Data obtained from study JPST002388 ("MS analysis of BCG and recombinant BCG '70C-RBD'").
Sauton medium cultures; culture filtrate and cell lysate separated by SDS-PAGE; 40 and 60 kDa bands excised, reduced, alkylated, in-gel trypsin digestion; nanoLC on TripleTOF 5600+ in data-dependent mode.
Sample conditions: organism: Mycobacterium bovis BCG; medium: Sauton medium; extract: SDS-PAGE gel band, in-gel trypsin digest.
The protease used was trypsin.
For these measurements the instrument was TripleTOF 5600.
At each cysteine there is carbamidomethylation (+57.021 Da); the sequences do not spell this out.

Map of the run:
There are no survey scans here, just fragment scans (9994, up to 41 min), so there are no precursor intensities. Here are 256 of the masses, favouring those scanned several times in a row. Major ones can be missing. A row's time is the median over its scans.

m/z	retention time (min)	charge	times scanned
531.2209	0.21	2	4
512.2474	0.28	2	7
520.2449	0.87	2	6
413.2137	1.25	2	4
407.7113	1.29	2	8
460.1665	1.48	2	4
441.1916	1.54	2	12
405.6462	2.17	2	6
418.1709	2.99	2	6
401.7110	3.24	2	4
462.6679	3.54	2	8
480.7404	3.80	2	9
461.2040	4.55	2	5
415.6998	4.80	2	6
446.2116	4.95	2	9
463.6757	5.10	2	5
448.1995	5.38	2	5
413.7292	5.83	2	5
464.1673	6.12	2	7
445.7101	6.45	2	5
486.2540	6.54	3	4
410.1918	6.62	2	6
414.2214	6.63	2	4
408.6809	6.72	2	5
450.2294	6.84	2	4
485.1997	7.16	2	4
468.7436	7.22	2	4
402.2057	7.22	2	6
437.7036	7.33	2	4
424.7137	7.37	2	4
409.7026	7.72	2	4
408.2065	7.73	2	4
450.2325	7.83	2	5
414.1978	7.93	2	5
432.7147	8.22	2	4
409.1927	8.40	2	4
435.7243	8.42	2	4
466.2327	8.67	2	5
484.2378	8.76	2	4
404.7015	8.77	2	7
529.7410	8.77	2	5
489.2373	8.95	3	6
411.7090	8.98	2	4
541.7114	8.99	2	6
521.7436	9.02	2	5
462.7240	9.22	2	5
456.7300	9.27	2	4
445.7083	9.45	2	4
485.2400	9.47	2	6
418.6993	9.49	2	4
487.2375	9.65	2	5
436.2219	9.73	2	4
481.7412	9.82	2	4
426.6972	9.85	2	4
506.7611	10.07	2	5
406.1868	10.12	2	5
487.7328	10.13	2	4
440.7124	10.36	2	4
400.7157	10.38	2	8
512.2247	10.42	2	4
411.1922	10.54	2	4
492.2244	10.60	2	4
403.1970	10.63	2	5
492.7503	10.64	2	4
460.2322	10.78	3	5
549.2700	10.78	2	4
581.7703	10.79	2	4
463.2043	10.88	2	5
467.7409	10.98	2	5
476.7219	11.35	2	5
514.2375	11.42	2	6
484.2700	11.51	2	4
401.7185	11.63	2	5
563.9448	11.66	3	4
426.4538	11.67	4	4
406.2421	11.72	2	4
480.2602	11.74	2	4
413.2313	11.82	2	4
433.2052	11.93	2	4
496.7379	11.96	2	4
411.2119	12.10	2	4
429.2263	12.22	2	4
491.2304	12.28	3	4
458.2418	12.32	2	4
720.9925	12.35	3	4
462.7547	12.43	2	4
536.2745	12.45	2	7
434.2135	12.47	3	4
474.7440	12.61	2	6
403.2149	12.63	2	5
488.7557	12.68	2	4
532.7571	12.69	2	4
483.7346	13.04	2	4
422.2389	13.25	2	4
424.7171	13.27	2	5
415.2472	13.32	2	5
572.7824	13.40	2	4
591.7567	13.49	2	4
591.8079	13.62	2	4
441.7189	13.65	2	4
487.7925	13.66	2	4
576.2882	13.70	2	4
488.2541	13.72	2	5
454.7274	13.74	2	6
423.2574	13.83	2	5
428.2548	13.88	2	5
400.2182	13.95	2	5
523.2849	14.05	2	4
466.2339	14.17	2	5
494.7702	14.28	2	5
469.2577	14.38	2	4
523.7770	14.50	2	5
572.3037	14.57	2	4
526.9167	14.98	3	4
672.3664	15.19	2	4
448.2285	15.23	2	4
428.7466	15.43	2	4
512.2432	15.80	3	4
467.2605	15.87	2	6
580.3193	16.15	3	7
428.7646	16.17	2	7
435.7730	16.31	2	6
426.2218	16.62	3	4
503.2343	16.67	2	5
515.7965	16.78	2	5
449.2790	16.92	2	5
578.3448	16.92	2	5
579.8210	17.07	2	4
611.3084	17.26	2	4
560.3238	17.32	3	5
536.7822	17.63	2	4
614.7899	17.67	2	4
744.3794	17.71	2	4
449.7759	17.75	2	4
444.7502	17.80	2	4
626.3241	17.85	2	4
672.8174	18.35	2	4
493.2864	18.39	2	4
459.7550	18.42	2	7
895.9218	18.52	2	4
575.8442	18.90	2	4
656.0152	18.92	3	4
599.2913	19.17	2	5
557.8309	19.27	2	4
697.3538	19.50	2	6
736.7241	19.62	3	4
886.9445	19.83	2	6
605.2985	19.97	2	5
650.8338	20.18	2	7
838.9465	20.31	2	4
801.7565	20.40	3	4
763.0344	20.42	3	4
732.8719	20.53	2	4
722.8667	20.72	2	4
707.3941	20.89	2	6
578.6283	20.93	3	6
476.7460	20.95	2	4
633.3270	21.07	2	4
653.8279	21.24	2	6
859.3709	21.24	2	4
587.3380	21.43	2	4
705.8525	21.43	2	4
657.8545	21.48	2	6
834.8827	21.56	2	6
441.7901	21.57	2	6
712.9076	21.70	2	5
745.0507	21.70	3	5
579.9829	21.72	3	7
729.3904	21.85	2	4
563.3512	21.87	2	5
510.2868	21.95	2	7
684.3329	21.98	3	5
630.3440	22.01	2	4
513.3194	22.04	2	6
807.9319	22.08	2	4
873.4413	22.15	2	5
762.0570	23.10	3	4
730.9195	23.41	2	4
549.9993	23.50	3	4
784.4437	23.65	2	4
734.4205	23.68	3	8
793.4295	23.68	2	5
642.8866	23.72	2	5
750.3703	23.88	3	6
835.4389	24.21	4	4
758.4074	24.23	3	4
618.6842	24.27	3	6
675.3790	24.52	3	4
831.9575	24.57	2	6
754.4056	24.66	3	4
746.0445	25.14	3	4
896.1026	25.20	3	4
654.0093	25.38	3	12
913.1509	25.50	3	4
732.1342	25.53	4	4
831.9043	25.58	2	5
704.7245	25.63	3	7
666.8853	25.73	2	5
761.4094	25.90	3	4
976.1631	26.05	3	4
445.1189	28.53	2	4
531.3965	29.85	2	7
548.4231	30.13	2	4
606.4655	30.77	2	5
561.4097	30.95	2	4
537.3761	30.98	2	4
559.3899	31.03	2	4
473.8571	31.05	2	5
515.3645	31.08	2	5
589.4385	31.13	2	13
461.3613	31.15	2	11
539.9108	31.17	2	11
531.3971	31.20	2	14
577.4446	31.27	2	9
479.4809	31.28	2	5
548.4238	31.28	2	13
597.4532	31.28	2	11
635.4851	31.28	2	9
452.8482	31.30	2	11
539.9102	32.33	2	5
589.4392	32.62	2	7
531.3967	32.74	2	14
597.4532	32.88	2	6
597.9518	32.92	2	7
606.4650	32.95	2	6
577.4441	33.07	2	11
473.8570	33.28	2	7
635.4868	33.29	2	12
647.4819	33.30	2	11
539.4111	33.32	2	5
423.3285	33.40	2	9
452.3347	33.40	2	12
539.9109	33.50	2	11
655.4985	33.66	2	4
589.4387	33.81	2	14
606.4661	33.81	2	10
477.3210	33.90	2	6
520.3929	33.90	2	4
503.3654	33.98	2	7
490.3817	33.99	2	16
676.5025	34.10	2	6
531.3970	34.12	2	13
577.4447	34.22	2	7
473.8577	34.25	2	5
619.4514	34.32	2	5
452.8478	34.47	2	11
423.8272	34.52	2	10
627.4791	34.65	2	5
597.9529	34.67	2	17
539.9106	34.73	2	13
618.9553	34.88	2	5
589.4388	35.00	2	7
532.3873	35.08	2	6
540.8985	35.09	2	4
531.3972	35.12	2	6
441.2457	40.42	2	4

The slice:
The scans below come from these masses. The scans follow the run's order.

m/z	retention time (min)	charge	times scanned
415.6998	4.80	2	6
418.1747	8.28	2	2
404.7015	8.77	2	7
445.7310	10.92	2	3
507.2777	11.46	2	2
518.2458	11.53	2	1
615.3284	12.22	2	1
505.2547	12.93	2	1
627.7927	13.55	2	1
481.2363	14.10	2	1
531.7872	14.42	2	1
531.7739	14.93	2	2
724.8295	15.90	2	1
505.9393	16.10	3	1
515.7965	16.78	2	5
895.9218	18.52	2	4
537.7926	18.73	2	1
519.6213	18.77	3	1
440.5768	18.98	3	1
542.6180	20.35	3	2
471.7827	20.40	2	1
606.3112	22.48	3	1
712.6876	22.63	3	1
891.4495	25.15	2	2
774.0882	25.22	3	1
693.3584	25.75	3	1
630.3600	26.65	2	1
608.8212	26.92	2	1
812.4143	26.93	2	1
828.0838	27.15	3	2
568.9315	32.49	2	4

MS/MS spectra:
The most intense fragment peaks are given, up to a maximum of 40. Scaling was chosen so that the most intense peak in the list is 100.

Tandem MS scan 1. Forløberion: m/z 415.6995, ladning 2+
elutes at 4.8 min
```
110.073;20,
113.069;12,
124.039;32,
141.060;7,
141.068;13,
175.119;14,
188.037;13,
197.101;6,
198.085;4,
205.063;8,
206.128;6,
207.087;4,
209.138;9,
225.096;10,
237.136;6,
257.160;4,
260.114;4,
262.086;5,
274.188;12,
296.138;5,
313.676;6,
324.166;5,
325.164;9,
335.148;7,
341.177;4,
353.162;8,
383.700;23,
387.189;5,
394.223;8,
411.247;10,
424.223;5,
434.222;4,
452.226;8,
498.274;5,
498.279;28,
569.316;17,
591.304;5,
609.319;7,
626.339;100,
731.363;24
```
Ranked matches:
- GM(ox)GASHVR, probability 99%
Annotation: 110.073 immonium H; 141.068 b2-CH4SO; 175.119 y1; 197.101 internal SH-CO; 198.085 b3-CH4SO; 205.063 b2; 207.087 internal SH-H2O; 209.138 internal HV-CO; 225.096 internal SH; 237.136 internal HV; 257.160 y2-NH3; 262.086 b3; 274.188 y2; 296.138 internal ASH; 313.676 y6++; 324.166 internal SHV; 353.162 internal GASH; 383.700 prec-CH4SO++; 387.189 y7++; 394.223 y3-NH3; 411.247 y3; 498.279 y4; 569.316 y5; 626.339 y6

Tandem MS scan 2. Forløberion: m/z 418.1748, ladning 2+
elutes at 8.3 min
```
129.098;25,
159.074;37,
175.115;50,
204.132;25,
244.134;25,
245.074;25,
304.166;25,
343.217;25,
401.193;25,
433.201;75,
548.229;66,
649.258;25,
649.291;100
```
Ranked matches:
- DATDEER, probability 99%
Annotation: 159.074 a2; 175.115 y1; 245.074 internal DE; 304.166 y2; 433.201 y3; 548.229 y4; 649.291 y5

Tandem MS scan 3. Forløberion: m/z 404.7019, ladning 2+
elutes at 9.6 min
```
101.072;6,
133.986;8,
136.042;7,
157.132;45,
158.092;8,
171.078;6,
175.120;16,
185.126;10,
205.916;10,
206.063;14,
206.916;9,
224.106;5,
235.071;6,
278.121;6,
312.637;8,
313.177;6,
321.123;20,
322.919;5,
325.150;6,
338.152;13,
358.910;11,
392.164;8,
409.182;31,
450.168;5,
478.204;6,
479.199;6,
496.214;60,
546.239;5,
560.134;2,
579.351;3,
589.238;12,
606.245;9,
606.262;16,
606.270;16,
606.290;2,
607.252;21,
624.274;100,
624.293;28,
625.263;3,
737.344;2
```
Ranked matches:
- AIQSAM(diox)R, probability 90%
Annotation: 101.072 immonium Q; 157.132 a2; 158.092 y1-NH3; 175.120 y1; 185.126 b2; 235.071 internal AM(diox); 312.637 y5++; 313.177 b3; 321.123 y2-NH3; 338.152 y2; 392.164 y3-NH3; 409.182 y3; 478.204 y4-H2O; 479.199 y4-NH3; 496.214 y4; 606.270 y5-H2O; 607.252 y5-NH3; 624.274 y5; 737.344 y6

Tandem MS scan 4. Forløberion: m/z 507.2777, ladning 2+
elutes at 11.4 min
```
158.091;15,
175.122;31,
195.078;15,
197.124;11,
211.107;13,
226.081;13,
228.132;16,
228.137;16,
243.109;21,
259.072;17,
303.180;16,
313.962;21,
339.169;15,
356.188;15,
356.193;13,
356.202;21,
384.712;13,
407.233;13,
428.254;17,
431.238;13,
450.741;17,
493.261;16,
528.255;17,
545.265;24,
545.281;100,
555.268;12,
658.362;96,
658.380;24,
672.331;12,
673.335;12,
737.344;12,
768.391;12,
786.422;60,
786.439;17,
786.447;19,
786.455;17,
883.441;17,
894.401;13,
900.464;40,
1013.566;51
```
Ranked matches:
- INQLNQQR, probability 99%
Annotation: 158.091 y1-NH3; 175.122 y1; 211.107 b2-NH3; 228.132 b2; 228.137 internal LN; 243.109 internal NQ; 303.180 y2; 339.169 b3-NH3; 356.193 b3; 431.238 y3; 450.741 y7++; 528.255 y4-NH3; 545.281 y4; 658.362 y5; 786.422 y6; 883.441 y7-NH3; 900.464 y7

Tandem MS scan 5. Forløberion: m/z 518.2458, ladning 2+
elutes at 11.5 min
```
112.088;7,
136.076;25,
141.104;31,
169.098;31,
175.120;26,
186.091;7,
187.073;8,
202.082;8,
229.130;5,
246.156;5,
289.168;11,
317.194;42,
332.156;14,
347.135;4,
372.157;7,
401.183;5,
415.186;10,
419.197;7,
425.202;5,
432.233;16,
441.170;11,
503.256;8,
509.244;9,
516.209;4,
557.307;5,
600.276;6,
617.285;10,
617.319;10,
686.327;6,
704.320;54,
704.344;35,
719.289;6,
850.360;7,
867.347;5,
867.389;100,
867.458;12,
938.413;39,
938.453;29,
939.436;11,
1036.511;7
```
Ranked matches:
- PAYSNADAAR, probability 99%
Annotation: 112.088 immonium R-NH3; 136.076 immonium Y; 141.104 a2; 169.098 b2; 175.120 y1; 187.073 internal AD; 202.082 internal SN; 229.130 y2-NH3; 246.156 y2; 317.194 y3; 332.156 b3; 372.157 internal NADA; 401.183 b4-H2O; 415.186 y4-NH3; 419.197 b4; 425.202 y8-H2O++; 432.233 y4; 503.256 y5; 509.244 prec-H2O++; 516.209 b5-NH3; 600.276 y6-NH3; 617.285 y6; 686.327 y7-H2O; 704.344 y7; 719.289 b7; 850.360 y8-NH3; 867.389 y8; 938.413 y9

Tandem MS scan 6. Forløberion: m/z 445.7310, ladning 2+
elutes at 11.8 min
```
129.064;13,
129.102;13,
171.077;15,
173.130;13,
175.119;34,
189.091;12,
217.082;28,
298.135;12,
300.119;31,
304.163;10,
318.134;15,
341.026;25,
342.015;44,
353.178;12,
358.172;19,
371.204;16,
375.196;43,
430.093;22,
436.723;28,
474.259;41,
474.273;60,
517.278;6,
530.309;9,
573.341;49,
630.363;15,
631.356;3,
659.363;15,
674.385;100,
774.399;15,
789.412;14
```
Ranked matches:
- TDTVVAER, probability 99%
Annotation: 175.119 y1; 189.091 a2; 217.082 b2; 300.119 b3-H2O; 304.163 y2; 318.134 b3; 358.172 y3-NH3; 375.196 y3; 436.723 prec-H2O++; 474.273 y4; 573.341 y5; 674.385 y6; 789.412 y7

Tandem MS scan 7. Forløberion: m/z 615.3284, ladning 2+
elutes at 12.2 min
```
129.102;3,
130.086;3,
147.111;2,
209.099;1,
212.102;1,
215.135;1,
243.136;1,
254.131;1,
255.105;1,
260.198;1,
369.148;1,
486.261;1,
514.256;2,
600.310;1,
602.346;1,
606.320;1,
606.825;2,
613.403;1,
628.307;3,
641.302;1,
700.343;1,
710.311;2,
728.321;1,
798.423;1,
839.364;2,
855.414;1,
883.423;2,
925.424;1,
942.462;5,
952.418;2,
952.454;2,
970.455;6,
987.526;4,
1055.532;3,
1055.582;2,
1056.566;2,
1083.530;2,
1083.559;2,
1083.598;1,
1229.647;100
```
Ranked matches:
- LEDRNPTGSIK, probability 99%
Annotation: 129.102 y1-H2O; 130.086 y1-NH3; 147.111 y1; 215.135 a2; 243.136 b2; 260.198 y2; 486.261 a4; 514.256 b4; 600.310 a5; 602.346 y6; 606.320 prec-H2O++; 606.825 prec-NH3++; 628.307 b5; 883.423 b8; 942.462 a9; 952.454 b9-H2O; 970.455 b9; 987.526 y9; 1055.532 a10; 1083.530 b10; 1229.647 prec

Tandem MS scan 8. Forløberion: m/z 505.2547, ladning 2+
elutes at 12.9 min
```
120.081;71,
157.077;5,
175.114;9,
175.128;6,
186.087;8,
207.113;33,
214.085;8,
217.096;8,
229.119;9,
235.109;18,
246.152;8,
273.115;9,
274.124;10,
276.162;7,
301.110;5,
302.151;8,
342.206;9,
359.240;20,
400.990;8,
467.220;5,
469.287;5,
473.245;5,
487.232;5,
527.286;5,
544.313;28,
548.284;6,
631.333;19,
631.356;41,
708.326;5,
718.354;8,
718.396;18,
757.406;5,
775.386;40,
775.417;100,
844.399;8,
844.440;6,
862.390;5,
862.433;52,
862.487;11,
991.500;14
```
Ranked matches:
- FSGSSGQLAR, probability 99%
Annotation: 120.081 immonium F; 175.114 y1; 186.087 internal GQ; 207.113 a2; 217.096 b2-H2O; 235.109 b2; 246.152 y2; 273.115 internal SGQ; 274.124 b3-H2O; 342.206 y3-NH3; 359.240 y3; 469.287 y4-H2O; 527.286 y5-NH3; 544.313 y5; 631.356 y6; 718.396 y7; 757.406 y8-H2O; 775.417 y8; 844.440 y9-H2O; 862.433 y9

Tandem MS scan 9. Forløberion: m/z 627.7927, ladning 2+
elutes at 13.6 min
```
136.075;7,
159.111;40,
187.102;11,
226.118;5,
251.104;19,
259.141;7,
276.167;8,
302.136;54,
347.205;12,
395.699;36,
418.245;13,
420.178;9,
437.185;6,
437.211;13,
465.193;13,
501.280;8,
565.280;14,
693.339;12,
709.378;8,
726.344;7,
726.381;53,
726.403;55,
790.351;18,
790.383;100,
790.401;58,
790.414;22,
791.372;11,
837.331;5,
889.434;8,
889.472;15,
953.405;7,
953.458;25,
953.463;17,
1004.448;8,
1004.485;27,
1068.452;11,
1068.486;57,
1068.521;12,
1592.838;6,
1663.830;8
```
Ranked matches:
- SVDYPQM(ox)AATR, probability 99%
Annotation: 136.075 immonium Y; 159.111 a2; 187.102 b2; 226.118 internal PQ; 259.141 y2-NH3; 276.167 y2; 302.136 b3; 347.205 y3; 395.699 y7++; 418.245 y4; 437.211 a4; 465.193 b4; 501.280 y5-CH4SO; 565.280 y5; 693.339 y6; 790.383 y7; 837.331 b7; 953.458 y8; 1004.485 y9-CH4SO; 1068.486 y9

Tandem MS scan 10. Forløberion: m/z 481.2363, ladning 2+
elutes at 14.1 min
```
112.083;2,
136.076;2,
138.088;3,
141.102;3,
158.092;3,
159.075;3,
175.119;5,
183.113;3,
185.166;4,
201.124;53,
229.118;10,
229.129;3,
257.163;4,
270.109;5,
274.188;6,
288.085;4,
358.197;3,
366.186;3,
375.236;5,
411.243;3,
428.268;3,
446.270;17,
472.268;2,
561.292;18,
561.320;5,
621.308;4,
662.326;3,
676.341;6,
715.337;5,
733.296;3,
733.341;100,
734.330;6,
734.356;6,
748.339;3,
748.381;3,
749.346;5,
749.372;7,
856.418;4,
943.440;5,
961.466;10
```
Ranked matches:
- DLGDDATVR, probability 90%
Annotation: 158.092 y1-NH3; 175.119 y1; 201.124 a2; 229.118 b2; 257.163 y2-NH3; 274.188 y2; 288.085 internal GDD; 375.236 y3; 428.268 y4-H2O; 446.270 y4; 561.292 y5; 676.341 y6; 715.337 y7-H2O; 733.341 y7; 734.356 y7 13C; 961.466 prec

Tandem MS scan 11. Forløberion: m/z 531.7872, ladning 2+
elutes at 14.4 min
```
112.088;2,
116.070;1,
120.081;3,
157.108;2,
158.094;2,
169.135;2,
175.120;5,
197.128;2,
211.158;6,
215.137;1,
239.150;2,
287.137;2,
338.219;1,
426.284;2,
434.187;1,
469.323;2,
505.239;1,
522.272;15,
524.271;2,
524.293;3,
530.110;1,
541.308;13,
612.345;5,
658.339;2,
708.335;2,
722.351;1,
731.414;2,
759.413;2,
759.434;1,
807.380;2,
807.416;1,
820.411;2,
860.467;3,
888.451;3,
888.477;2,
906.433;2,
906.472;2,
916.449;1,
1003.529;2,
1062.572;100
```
Ranked matches:
- RVVADAFER, probability 99%
Annotation: 112.088 immonium R-NH3; 120.081 immonium F; 157.108 y1-H2O; 158.094 y1-NH3; 175.120 y1; 239.150 b2-NH3; 287.137 y2-NH3; 338.219 b3-NH3; 426.284 b4; 505.239 y4-NH3; 522.272 y4; 524.293 b5-NH3; 541.308 b5; 612.345 b6; 708.335 y6; 731.414 a7; 759.413 b7; 807.416 y7; 860.467 a8; 888.451 b8; 906.472 y8; 1062.572 prec

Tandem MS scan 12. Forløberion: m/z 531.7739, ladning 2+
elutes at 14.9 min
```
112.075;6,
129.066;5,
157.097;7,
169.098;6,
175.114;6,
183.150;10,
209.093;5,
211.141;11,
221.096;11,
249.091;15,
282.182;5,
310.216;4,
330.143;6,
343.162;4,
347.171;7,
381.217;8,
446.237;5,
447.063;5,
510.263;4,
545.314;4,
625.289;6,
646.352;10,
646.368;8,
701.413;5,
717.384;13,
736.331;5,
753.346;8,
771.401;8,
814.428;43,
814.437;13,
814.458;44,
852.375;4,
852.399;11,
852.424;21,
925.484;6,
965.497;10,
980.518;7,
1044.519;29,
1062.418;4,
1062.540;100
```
Ranked matches:
- PLVQDEYAK, probability 99%
Annotation: 183.150 a2; 211.141 b2; 310.216 b3; 381.217 y3; 510.263 y4; 625.289 y5; 736.331 y6-NH3; 753.346 y6; 852.399 y7; 965.497 y8; 1062.540 prec

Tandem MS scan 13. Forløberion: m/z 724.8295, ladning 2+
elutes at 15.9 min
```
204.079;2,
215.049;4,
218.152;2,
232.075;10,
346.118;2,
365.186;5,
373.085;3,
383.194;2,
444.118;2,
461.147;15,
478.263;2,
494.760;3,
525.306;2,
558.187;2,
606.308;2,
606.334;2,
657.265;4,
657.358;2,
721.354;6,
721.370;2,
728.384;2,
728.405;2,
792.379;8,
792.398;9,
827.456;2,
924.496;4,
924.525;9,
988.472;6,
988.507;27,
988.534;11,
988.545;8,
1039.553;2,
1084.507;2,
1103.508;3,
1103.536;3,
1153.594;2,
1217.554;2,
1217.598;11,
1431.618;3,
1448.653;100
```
Ranked matches:
- ACNDPVADQLM(ox)AK, probability 99%
Annotation: 204.079 a2; 218.152 y2; 232.075 b2; 346.118 b3; 365.186 y3; 383.194 internal DPVA; 444.118 b4-NH3; 461.147 b4; 478.263 y4; 494.760 y9++; 558.187 b5; 606.334 y5; 657.265 b6; 657.358 y6-CH4SO; 721.354 y6; 728.384 y7-CH4SO; 792.398 y7; 827.456 y8-CH4SO; 924.525 y9-CH4SO; 988.507 y9; 1039.553 y10-CH4SO; 1103.536 y10; 1153.594 y11-CH4SO; 1217.598 y11; 1448.653 prec

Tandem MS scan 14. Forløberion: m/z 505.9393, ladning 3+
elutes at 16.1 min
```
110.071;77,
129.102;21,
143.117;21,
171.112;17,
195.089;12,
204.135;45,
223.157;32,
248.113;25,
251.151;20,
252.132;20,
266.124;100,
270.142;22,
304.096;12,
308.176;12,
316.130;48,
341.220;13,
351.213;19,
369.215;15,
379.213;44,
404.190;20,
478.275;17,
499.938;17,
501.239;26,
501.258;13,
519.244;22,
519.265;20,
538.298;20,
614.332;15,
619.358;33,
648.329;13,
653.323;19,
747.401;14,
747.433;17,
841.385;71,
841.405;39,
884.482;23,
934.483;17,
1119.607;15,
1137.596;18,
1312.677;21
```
Ranked matches:
- AGHIPTAVHIPW(diox)GK, probability 85%
Annotation: 110.071 immonium H; 129.102 y1-H2O; 143.117 internal AV-CO; 171.112 internal AV; 195.089 internal GH; 204.135 y2; 223.157 internal HI-CO; 248.113 b3-H2O; 251.151 internal HI; 252.132 internal PTA-H2O; 266.124 b3; 270.142 internal PTA; 308.176 internal GHI; 316.130 internal PW(diox); 351.213 a4; 369.215 internal PTAV; 379.213 b4; 404.190 y3-H2O; 499.938 prec-H2O+++; 501.239 y4-H2O; 519.265 y4; 619.358 internal PTAVHI; 648.329 b7; 747.401 b8; 884.482 b9; 1119.607 y10-H2O; 1137.596 y10; 1312.677 b12

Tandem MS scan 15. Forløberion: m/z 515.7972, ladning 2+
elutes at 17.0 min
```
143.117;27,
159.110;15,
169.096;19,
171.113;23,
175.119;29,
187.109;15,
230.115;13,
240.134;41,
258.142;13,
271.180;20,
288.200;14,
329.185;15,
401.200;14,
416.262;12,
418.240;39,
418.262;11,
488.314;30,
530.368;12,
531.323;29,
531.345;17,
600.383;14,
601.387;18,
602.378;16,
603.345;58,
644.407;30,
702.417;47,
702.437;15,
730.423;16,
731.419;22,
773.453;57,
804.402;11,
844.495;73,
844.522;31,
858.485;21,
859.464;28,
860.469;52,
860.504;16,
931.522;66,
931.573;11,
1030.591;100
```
Ranked matches:
- VSAAVDTVLR, probability 99%
Annotation: 143.117 internal AV-CO; 159.110 a2; 169.096 b2-H2O; 171.113 internal AV; 175.119 y1; 187.109 b2; 230.115 internal SAA; 240.134 b3-H2O; 258.142 b3; 271.180 y2-NH3; 288.200 y2; 329.185 b4; 488.314 y4; 603.345 y5; 702.417 y6; 773.453 y7; 844.495 y8; 931.522 y9; 1030.591 prec

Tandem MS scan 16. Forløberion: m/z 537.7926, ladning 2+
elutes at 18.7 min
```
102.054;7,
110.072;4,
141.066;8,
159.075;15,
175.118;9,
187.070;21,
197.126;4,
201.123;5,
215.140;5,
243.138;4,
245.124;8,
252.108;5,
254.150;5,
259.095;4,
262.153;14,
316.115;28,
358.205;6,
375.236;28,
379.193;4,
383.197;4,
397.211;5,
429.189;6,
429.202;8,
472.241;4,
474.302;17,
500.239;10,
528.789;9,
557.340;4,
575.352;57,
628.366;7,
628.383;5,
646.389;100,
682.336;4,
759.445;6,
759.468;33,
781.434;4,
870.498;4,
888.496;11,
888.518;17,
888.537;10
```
Ranked matches:
- GEELATVLSR, probability 99%
Annotation: 102.054 immonium E; 159.075 a2; 175.118 y1; 187.070 b2; 201.123 internal TV; 215.140 internal EL-CO; 243.138 internal EL; 245.124 y2-NH3; 259.095 internal EE; 262.153 y2; 316.115 b3; 358.205 y3-NH3; 375.236 y3; 429.202 b4; 472.241 a5; 474.302 y4; 500.239 b5; 528.789 prec-H2O++; 557.340 y5-H2O; 575.352 y5; 628.383 y6-H2O; 646.389 y6; 682.336 b7-H2O; 759.468 y7; 870.498 y8-H2O; 888.518 y8

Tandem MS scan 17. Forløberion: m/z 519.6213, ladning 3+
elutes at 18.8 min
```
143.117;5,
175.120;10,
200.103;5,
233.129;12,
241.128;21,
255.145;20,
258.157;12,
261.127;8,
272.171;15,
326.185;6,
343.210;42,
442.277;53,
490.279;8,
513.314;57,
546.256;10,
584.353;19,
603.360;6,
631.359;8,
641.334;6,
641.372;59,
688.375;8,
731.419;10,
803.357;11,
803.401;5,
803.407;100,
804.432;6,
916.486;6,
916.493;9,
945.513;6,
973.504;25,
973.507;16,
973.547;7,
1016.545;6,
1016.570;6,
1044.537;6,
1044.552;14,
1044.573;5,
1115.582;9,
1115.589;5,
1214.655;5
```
Ranked matches:
- TRPYLGDLGAAVAPR, probability 99%
Annotation: 175.120 y1; 200.103 internal GAA; 233.129 internal PY-CO; 241.128 b2-NH3; 255.145 y2-NH3; 258.157 b2; 261.127 internal PY; 272.171 y2; 326.185 y3-NH3; 343.210 y3; 442.277 y4; 513.314 y5; 546.256 internal PYLGD; 584.353 y6; 603.360 a5; 631.359 b5; 641.372 y7; 688.375 b6; 803.407 b7; 916.486 b8; 945.513 a9; 973.507 b9; 1016.545 a10; 1044.552 b10; 1115.582 b11; 1214.655 b12

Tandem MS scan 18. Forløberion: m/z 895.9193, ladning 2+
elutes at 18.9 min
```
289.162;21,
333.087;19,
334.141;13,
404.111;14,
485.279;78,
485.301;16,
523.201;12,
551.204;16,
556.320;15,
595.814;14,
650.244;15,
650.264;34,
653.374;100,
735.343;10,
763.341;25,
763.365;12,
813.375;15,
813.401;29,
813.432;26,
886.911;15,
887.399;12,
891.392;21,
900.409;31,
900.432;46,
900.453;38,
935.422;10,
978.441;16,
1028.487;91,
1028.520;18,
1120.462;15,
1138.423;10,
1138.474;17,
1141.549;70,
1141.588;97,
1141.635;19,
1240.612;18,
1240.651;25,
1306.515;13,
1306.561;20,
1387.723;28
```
Ranked matches:
- GCDAFVLQSCPAPVNR, probability 99%
Annotation: 289.162 y2; 333.087 b3; 334.141 internal DAF; 404.111 b4; 485.279 y4; 523.201 a5; 551.204 b5; 556.320 y5; 650.264 b6; 653.374 y6; 735.343 a7; 763.341 b7; 813.401 y7; 886.911 prec-H2O++; 887.399 prec-NH3++; 891.392 b8; 900.432 y8; 978.441 b9; 1028.487 y9; 1120.462 b10-H2O; 1138.474 b10; 1141.588 y10; 1240.651 y11; 1306.561 b12; 1387.723 y12

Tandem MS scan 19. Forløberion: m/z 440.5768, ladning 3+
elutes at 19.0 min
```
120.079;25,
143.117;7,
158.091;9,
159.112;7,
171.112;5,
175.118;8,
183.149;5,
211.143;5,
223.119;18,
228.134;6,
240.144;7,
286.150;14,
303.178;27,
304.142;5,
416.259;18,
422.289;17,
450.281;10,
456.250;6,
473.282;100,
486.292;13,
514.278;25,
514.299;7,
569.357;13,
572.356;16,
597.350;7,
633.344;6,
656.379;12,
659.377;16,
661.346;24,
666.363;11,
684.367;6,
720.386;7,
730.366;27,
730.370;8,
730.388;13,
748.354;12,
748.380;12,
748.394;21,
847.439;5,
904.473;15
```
Ranked matches:
- M(ox)RPLFSVGLGAR, probability 99%
Annotation: 120.079 immonium F; 143.117 internal GL-CO; 158.091 y1-NH3; 171.112 internal GL; 175.118 y1; 183.149 internal PL-CO; 211.143 internal PL; 228.134 internal GLG; 240.144 b2-CH4SO; 286.150 y3-NH3; 303.178 y3; 304.142 b2; 416.259 y4; 450.281 b4-CH4SO; 456.250 y5-NH3; 473.282 y5; 514.278 b4; 572.356 y6; 597.350 b5-CH4SO; 633.344 a5; 659.377 y7; 661.346 b5; 720.386 a6; 730.370 b6-H2O; 748.380 b6; 847.439 b7; 904.473 b8

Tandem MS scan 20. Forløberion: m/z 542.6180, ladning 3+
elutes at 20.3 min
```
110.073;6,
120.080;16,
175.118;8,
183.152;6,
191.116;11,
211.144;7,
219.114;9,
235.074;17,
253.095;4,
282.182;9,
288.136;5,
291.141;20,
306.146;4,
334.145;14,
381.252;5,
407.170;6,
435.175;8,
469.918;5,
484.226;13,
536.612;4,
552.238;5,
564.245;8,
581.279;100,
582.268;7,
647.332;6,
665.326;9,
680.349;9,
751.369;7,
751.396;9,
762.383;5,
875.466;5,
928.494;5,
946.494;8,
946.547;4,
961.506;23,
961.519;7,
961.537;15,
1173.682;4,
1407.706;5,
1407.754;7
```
Ranked matches:
- AFSM(ox)VLPLAVPGHDR, probability 99%
Annotation: 110.073 immonium H; 120.080 immonium F; 175.118 y1; 183.152 internal LP-CO; 191.116 a2; 211.144 internal LP; 219.114 b2; 235.074 internal SM(ox); 253.095 internal HD; 282.182 internal PLA; 288.136 b3-H2O; 291.141 y5++; 306.146 b3; 334.145 internal SM(ox)V; 381.252 internal PLAV; 407.170 internal PGHD; 435.175 b4-H2O; 469.918 y13+++; 484.226 y4; 536.612 prec-H2O+++; 552.238 b5; 564.245 y5-NH3; 581.279 y5; 647.332 b6-H2O; 665.326 b6; 680.349 y6; 751.396 y7; 762.383 b7; 875.466 b8; 928.494 b9-H2O; 946.494 b9; 961.519 y9; 1173.682 y11; 1407.754 y13

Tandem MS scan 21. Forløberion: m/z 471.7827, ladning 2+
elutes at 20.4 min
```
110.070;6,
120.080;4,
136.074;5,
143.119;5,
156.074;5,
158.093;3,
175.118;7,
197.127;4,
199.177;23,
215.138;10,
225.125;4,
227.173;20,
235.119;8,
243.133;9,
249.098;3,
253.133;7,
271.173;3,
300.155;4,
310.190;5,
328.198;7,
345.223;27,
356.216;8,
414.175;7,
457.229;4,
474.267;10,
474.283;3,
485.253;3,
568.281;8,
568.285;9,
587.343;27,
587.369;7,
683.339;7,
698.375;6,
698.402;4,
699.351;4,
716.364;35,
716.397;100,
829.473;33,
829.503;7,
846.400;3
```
Ranked matches:
- ILELEGLR, probability 99%
Annotation: 158.093 y1-NH3; 175.118 y1; 199.177 a2; 215.138 internal LE-CO; 225.125 internal LE-H2O; 227.173 b2; 243.133 internal LE; 271.173 y2-NH3; 300.155 internal LEG; 328.198 y3-NH3; 345.223 y3; 356.216 b3; 457.229 y4-NH3; 474.267 y4; 485.253 internal LELE; 587.343 y5; 698.375 y6-H2O; 699.351 y6-NH3; 716.397 y6; 829.473 y7

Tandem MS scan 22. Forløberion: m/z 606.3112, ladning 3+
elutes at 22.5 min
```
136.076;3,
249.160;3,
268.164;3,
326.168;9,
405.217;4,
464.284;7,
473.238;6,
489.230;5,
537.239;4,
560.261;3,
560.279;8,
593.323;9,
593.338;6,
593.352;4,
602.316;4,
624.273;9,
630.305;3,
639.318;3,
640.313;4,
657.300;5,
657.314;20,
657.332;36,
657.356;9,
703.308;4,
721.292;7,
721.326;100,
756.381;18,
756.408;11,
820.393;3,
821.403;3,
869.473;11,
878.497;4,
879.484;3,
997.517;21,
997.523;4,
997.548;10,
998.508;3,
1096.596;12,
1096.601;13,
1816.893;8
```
Ranked matches:
- PGLPVEYLQVPSASM(ox)GR, probability 99%
Annotation: 136.076 immonium Y; 268.164 b3; 326.168 internal PVE; 405.217 internal YLQ; 464.284 b5; 473.238 y5-CH4SO; 489.230 internal PVEY; 537.239 y5; 560.279 y6-CH4SO; 593.323 b6; 602.316 internal PVEYL; 624.273 y6; 657.332 y7-CH4SO; 703.308 y7-H2O; 721.326 y7; 756.381 b7; 820.393 y8; 869.473 b8; 997.523 b9; 997.548 y10-CH4SO; 1096.601 b10; 1816.893 prec

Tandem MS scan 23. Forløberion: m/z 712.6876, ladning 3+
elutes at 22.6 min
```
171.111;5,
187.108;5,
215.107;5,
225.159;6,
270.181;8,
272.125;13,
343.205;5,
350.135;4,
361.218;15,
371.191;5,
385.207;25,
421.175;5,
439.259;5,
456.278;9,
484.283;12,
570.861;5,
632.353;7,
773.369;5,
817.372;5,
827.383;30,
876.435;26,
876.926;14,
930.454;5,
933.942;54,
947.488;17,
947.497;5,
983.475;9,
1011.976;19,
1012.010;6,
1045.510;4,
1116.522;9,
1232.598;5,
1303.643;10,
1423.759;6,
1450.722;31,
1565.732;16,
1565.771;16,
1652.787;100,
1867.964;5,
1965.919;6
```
Ranked matches:
- LGVDVSDFAVADISDRDSVR, probability 99%
Annotation: 171.111 b2; 187.108 internal VS; 270.181 b3; 272.125 internal GVD; 343.205 y3-H2O; 350.135 internal SDF; 361.218 y3; 371.191 internal GVDV; 385.207 b4; 421.175 internal SDFA; 456.278 a5; 484.283 b5; 632.353 y5; 817.372 y7-NH3; 876.435 y16++; 876.926 y16++ 13C; 930.454 y8-NH3; 933.942 y17++; 947.488 y8; 983.475 y18++; 1011.976 y19++; 1045.510 y9-NH3; 1116.522 y10-NH3; 1232.598 y11; 1303.643 y12; 1450.722 y13; 1565.771 y14; 1652.787 y15; 1965.919 y18

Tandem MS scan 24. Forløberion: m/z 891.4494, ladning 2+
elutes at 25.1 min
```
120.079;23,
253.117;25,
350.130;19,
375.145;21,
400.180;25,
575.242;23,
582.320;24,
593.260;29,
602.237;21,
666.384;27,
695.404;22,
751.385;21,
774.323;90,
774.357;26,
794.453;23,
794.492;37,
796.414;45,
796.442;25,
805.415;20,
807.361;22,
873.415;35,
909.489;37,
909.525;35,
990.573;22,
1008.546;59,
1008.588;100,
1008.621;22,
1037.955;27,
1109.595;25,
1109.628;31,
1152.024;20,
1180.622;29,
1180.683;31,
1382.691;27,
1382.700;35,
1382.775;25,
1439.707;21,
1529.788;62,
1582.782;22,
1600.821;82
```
Ranked matches:
- DVKPENILVTASDFAY, probability 99%
Annotation: 120.079 immonium F; 253.117 y2; 350.130 internal SDF; 375.145 internal TASD; 400.180 y3; 582.320 b11-NH3++; 602.237 y5; 666.384 internal PENILV; 774.323 y7; 796.414 b7; 873.415 y8; 909.489 b8; 990.573 b9-H2O; 1008.588 b9; 1109.628 b10; 1180.683 b11; 1382.700 b13; 1439.707 y13; 1529.788 b14; 1582.782 b15-H2O; 1600.821 b15

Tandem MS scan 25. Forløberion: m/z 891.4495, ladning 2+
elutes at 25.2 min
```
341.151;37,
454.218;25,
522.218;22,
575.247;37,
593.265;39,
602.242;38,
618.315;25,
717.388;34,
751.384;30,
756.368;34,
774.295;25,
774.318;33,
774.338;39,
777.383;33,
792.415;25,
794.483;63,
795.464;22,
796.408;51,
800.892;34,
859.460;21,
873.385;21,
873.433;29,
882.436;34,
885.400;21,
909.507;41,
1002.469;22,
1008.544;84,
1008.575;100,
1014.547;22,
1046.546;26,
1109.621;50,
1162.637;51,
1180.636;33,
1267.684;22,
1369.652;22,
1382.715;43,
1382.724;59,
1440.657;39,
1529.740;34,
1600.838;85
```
The same precursor as scan 24 and at about the same time. Shared peaks include scan 24's b7, b8, b9, b10, b13, b15, y5 and y7.
Ranked matches:
- DVKPENILVTASDFAY, probability 99%
Annotation: 602.242 y5; 756.368 b14-H2O++; 774.338 y7; 792.415 b15-NH3++; 796.408 b7; 800.892 b15++; 873.385 y8; 882.436 prec-H2O++; 909.507 b8; 1008.575 b9; 1109.621 b10; 1162.637 b11-H2O; 1180.636 b11; 1267.684 b12; 1382.715 b13; 1529.740 b14; 1600.838 b15

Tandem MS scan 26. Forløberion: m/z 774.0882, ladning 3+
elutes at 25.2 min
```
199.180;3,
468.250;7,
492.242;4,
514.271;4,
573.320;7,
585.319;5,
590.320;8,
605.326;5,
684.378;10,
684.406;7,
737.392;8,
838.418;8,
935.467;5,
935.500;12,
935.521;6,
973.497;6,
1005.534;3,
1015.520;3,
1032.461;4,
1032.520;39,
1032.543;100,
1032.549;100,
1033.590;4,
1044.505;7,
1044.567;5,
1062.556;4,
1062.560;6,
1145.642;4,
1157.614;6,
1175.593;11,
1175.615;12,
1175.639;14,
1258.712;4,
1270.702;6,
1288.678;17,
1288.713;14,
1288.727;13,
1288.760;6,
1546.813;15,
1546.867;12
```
Ranked matches:
- LLDTAAVYGSALIPPTFSSQLR, probability 90%
Annotation: 199.180 a2; 468.250 y8++; 514.271 b5; 573.320 y10++; 585.319 b6; 590.320 y5; 684.406 b7; 737.392 y6; 838.418 y7; 935.500 y8; 973.497 b10-H2O; 1015.520 y9-NH3; 1032.549 y9; 1044.567 b11-H2O; 1062.556 b11; 1145.642 y10; 1157.614 b12-H2O; 1175.639 b12; 1258.712 y11; 1270.702 b13-H2O; 1288.713 b13

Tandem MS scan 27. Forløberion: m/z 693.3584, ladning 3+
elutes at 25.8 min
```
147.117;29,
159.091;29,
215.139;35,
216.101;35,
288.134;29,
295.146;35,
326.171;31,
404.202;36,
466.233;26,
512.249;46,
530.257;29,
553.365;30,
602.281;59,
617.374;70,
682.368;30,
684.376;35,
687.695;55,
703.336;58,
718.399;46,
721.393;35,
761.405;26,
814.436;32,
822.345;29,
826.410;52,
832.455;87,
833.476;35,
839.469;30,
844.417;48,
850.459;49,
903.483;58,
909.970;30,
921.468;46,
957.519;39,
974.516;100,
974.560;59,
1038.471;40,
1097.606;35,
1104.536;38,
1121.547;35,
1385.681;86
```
Ranked matches:
- ELTWSQVLM(ox)AANTPM(ox)LLK, probability 99%
Annotation: 147.117 y1; 159.091 immonium W; 215.139 a2; 216.101 internal SQ; 288.134 internal TW; 326.171 b3-H2O; 512.249 b4-H2O; 530.257 b4; 553.365 y5-CH4SO; 617.374 y5; 687.695 prec-NH3+++; 718.399 y6; 814.436 y7-H2O; 826.410 b7-H2O; 832.455 y7; 844.417 b7; 903.483 y8; 909.970 y16-NH3++; 957.519 b8; 974.516 y9; 1104.536 b9; 1121.547 y10

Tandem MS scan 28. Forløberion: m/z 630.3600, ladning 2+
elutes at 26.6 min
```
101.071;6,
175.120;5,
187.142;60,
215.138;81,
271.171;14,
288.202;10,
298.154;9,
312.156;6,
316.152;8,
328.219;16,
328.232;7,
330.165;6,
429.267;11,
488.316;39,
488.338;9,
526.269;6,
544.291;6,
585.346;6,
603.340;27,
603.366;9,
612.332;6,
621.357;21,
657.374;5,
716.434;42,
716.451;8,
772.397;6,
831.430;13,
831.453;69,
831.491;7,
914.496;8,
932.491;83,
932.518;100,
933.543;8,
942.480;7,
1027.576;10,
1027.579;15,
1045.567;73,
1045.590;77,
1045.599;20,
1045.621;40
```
Ranked matches:
- TLLTDLDSILR, probability 99%
Annotation: 175.120 y1; 187.142 a2; 215.138 b2; 271.171 y2-NH3; 288.202 y2; 312.156 internal LTD-H2O; 316.152 internal LDS; 328.219 b3; 330.165 internal LTD; 429.267 b4; 488.316 y4; 526.269 b5-H2O; 544.291 b5; 585.346 y5-H2O; 603.340 y5; 621.357 prec-H2O++; 657.374 b6; 716.434 y6; 772.397 b7; 831.453 y7; 914.496 y8-H2O; 932.518 y8; 1027.579 y9-H2O; 1045.590 y9

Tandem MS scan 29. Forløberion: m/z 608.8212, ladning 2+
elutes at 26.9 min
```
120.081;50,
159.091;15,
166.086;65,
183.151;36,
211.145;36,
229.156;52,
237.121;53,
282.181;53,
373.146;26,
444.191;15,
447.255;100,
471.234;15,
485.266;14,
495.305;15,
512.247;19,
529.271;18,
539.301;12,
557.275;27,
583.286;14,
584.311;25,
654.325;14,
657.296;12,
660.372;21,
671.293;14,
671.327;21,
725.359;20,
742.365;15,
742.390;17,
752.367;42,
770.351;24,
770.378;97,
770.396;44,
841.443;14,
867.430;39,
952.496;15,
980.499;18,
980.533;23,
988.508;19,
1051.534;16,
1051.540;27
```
Ranked matches:
- WADALGGVPLAF, probability 99%
Annotation: 120.081 immonium F; 159.091 immonium W; 166.086 y1; 183.151 internal PL-CO; 211.145 internal PL; 237.121 y2; 282.181 internal PLA; 373.146 b3; 444.191 b4; 447.255 y4; 529.271 a5; 557.275 b5; 660.372 y7; 671.327 b7; 742.390 a8; 752.367 b8-H2O; 770.378 b8; 867.430 b9; 980.533 b10; 1051.540 b11

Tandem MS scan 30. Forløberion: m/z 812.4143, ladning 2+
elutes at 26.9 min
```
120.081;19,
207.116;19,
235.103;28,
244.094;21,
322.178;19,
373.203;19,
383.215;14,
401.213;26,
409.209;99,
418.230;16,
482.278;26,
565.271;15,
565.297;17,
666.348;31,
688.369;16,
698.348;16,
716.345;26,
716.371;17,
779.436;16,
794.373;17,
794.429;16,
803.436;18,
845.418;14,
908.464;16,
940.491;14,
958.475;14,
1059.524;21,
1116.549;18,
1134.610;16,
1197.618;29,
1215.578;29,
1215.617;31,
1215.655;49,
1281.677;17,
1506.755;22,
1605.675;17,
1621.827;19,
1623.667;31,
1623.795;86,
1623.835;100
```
Ranked matches:
- LWTVSEELTGVSFGV, probability 99%
Annotation: 120.081 immonium F; 207.116 internal SF-CO; 235.103 internal SF; 322.178 y3; 383.215 b3-H2O; 401.213 b3; 409.209 y4; 482.278 b4-H2O; 565.297 y6; 666.348 y7; 688.369 a6; 698.348 b6-H2O; 716.371 b6; 779.436 y8; 803.436 prec-H2O++; 845.418 b7; 908.464 y9; 940.491 b8-H2O; 958.475 b8; 1059.524 b9; 1116.549 b10; 1197.618 b11-H2O; 1215.617 b11; 1506.755 b14; 1623.835 prec

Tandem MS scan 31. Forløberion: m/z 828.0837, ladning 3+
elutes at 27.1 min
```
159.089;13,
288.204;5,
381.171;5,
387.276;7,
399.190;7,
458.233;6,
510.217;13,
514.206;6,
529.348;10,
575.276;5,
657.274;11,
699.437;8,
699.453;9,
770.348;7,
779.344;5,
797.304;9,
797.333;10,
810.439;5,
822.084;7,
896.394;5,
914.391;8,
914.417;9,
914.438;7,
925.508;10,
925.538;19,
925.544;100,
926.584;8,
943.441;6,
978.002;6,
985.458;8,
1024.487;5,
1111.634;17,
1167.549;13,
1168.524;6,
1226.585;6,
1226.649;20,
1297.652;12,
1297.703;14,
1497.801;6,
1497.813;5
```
Ranked matches:
- (ac)-TGPTEESAVATVADWPEGLAAVLR, probability 99%
Annotation: 159.089 immonium W; 288.204 y2; 381.171 b4-H2O; 387.276 y3; 399.190 b4; 510.217 b5-H2O; 529.348 y5; 657.274 b6; 699.453 y7; 797.333 b8-H2O; 822.084 prec-H2O+++; 896.394 b9-H2O; 914.417 b9; 925.544 y9; 978.002 y19++; 985.458 b10; 1111.634 y10; 1167.549 b12-H2O; 1226.649 y11; 1297.703 y12; 1497.801 y14

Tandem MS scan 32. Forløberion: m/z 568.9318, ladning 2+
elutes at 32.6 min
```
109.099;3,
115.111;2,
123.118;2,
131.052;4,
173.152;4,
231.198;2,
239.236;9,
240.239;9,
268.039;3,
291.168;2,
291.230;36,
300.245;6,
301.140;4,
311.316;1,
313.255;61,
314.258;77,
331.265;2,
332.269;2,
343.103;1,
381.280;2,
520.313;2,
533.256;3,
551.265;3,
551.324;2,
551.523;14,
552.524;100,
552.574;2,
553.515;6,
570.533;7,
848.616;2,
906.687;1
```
Ranked matches: no confident match

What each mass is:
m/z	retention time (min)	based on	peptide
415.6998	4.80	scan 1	GM(ox)GASHVR
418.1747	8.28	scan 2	DATDEER
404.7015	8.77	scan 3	AIQSAM(diox)R
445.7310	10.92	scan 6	TDTVVAER
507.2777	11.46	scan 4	INQLNQQR
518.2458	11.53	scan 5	PAYSNADAAR
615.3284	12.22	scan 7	LEDRNPTGSIK
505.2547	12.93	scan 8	FSGSSGQLAR
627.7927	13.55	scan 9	SVDYPQM(ox)AATR
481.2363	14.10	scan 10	DLGDDATVR
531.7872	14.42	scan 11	RVVADAFER
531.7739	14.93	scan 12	PLVQDEYAK
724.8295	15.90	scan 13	ACNDPVADQLM(ox)AK
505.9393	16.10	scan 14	AGHIPTAVHIPW(diox)GK
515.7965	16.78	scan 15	VSAAVDTVLR
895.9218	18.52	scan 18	GCDAFVLQSCPAPVNR
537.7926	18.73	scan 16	GEELATVLSR
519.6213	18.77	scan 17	TRPYLGDLGAAVAPR
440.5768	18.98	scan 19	M(ox)RPLFSVGLGAR
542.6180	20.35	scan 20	AFSM(ox)VLPLAVPGHDR
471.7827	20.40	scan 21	ILELEGLR
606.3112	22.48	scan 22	PGLPVEYLQVPSASM(ox)GR
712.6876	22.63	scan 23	LGVDVSDFAVADISDRDSVR
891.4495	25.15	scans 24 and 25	DVKPENILVTASDFAY
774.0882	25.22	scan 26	LLDTAAVYGSALIPPTFSSQLR
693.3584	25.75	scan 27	ELTWSQVLM(ox)AANTPM(ox)LLK
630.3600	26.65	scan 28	TLLTDLDSILR
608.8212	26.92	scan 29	WADALGGVPLAF
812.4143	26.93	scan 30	LWTVSEELTGVSFGV
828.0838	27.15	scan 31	(ac)-TGPTEESAVATVADWPEGLAAVLR
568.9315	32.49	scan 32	unknown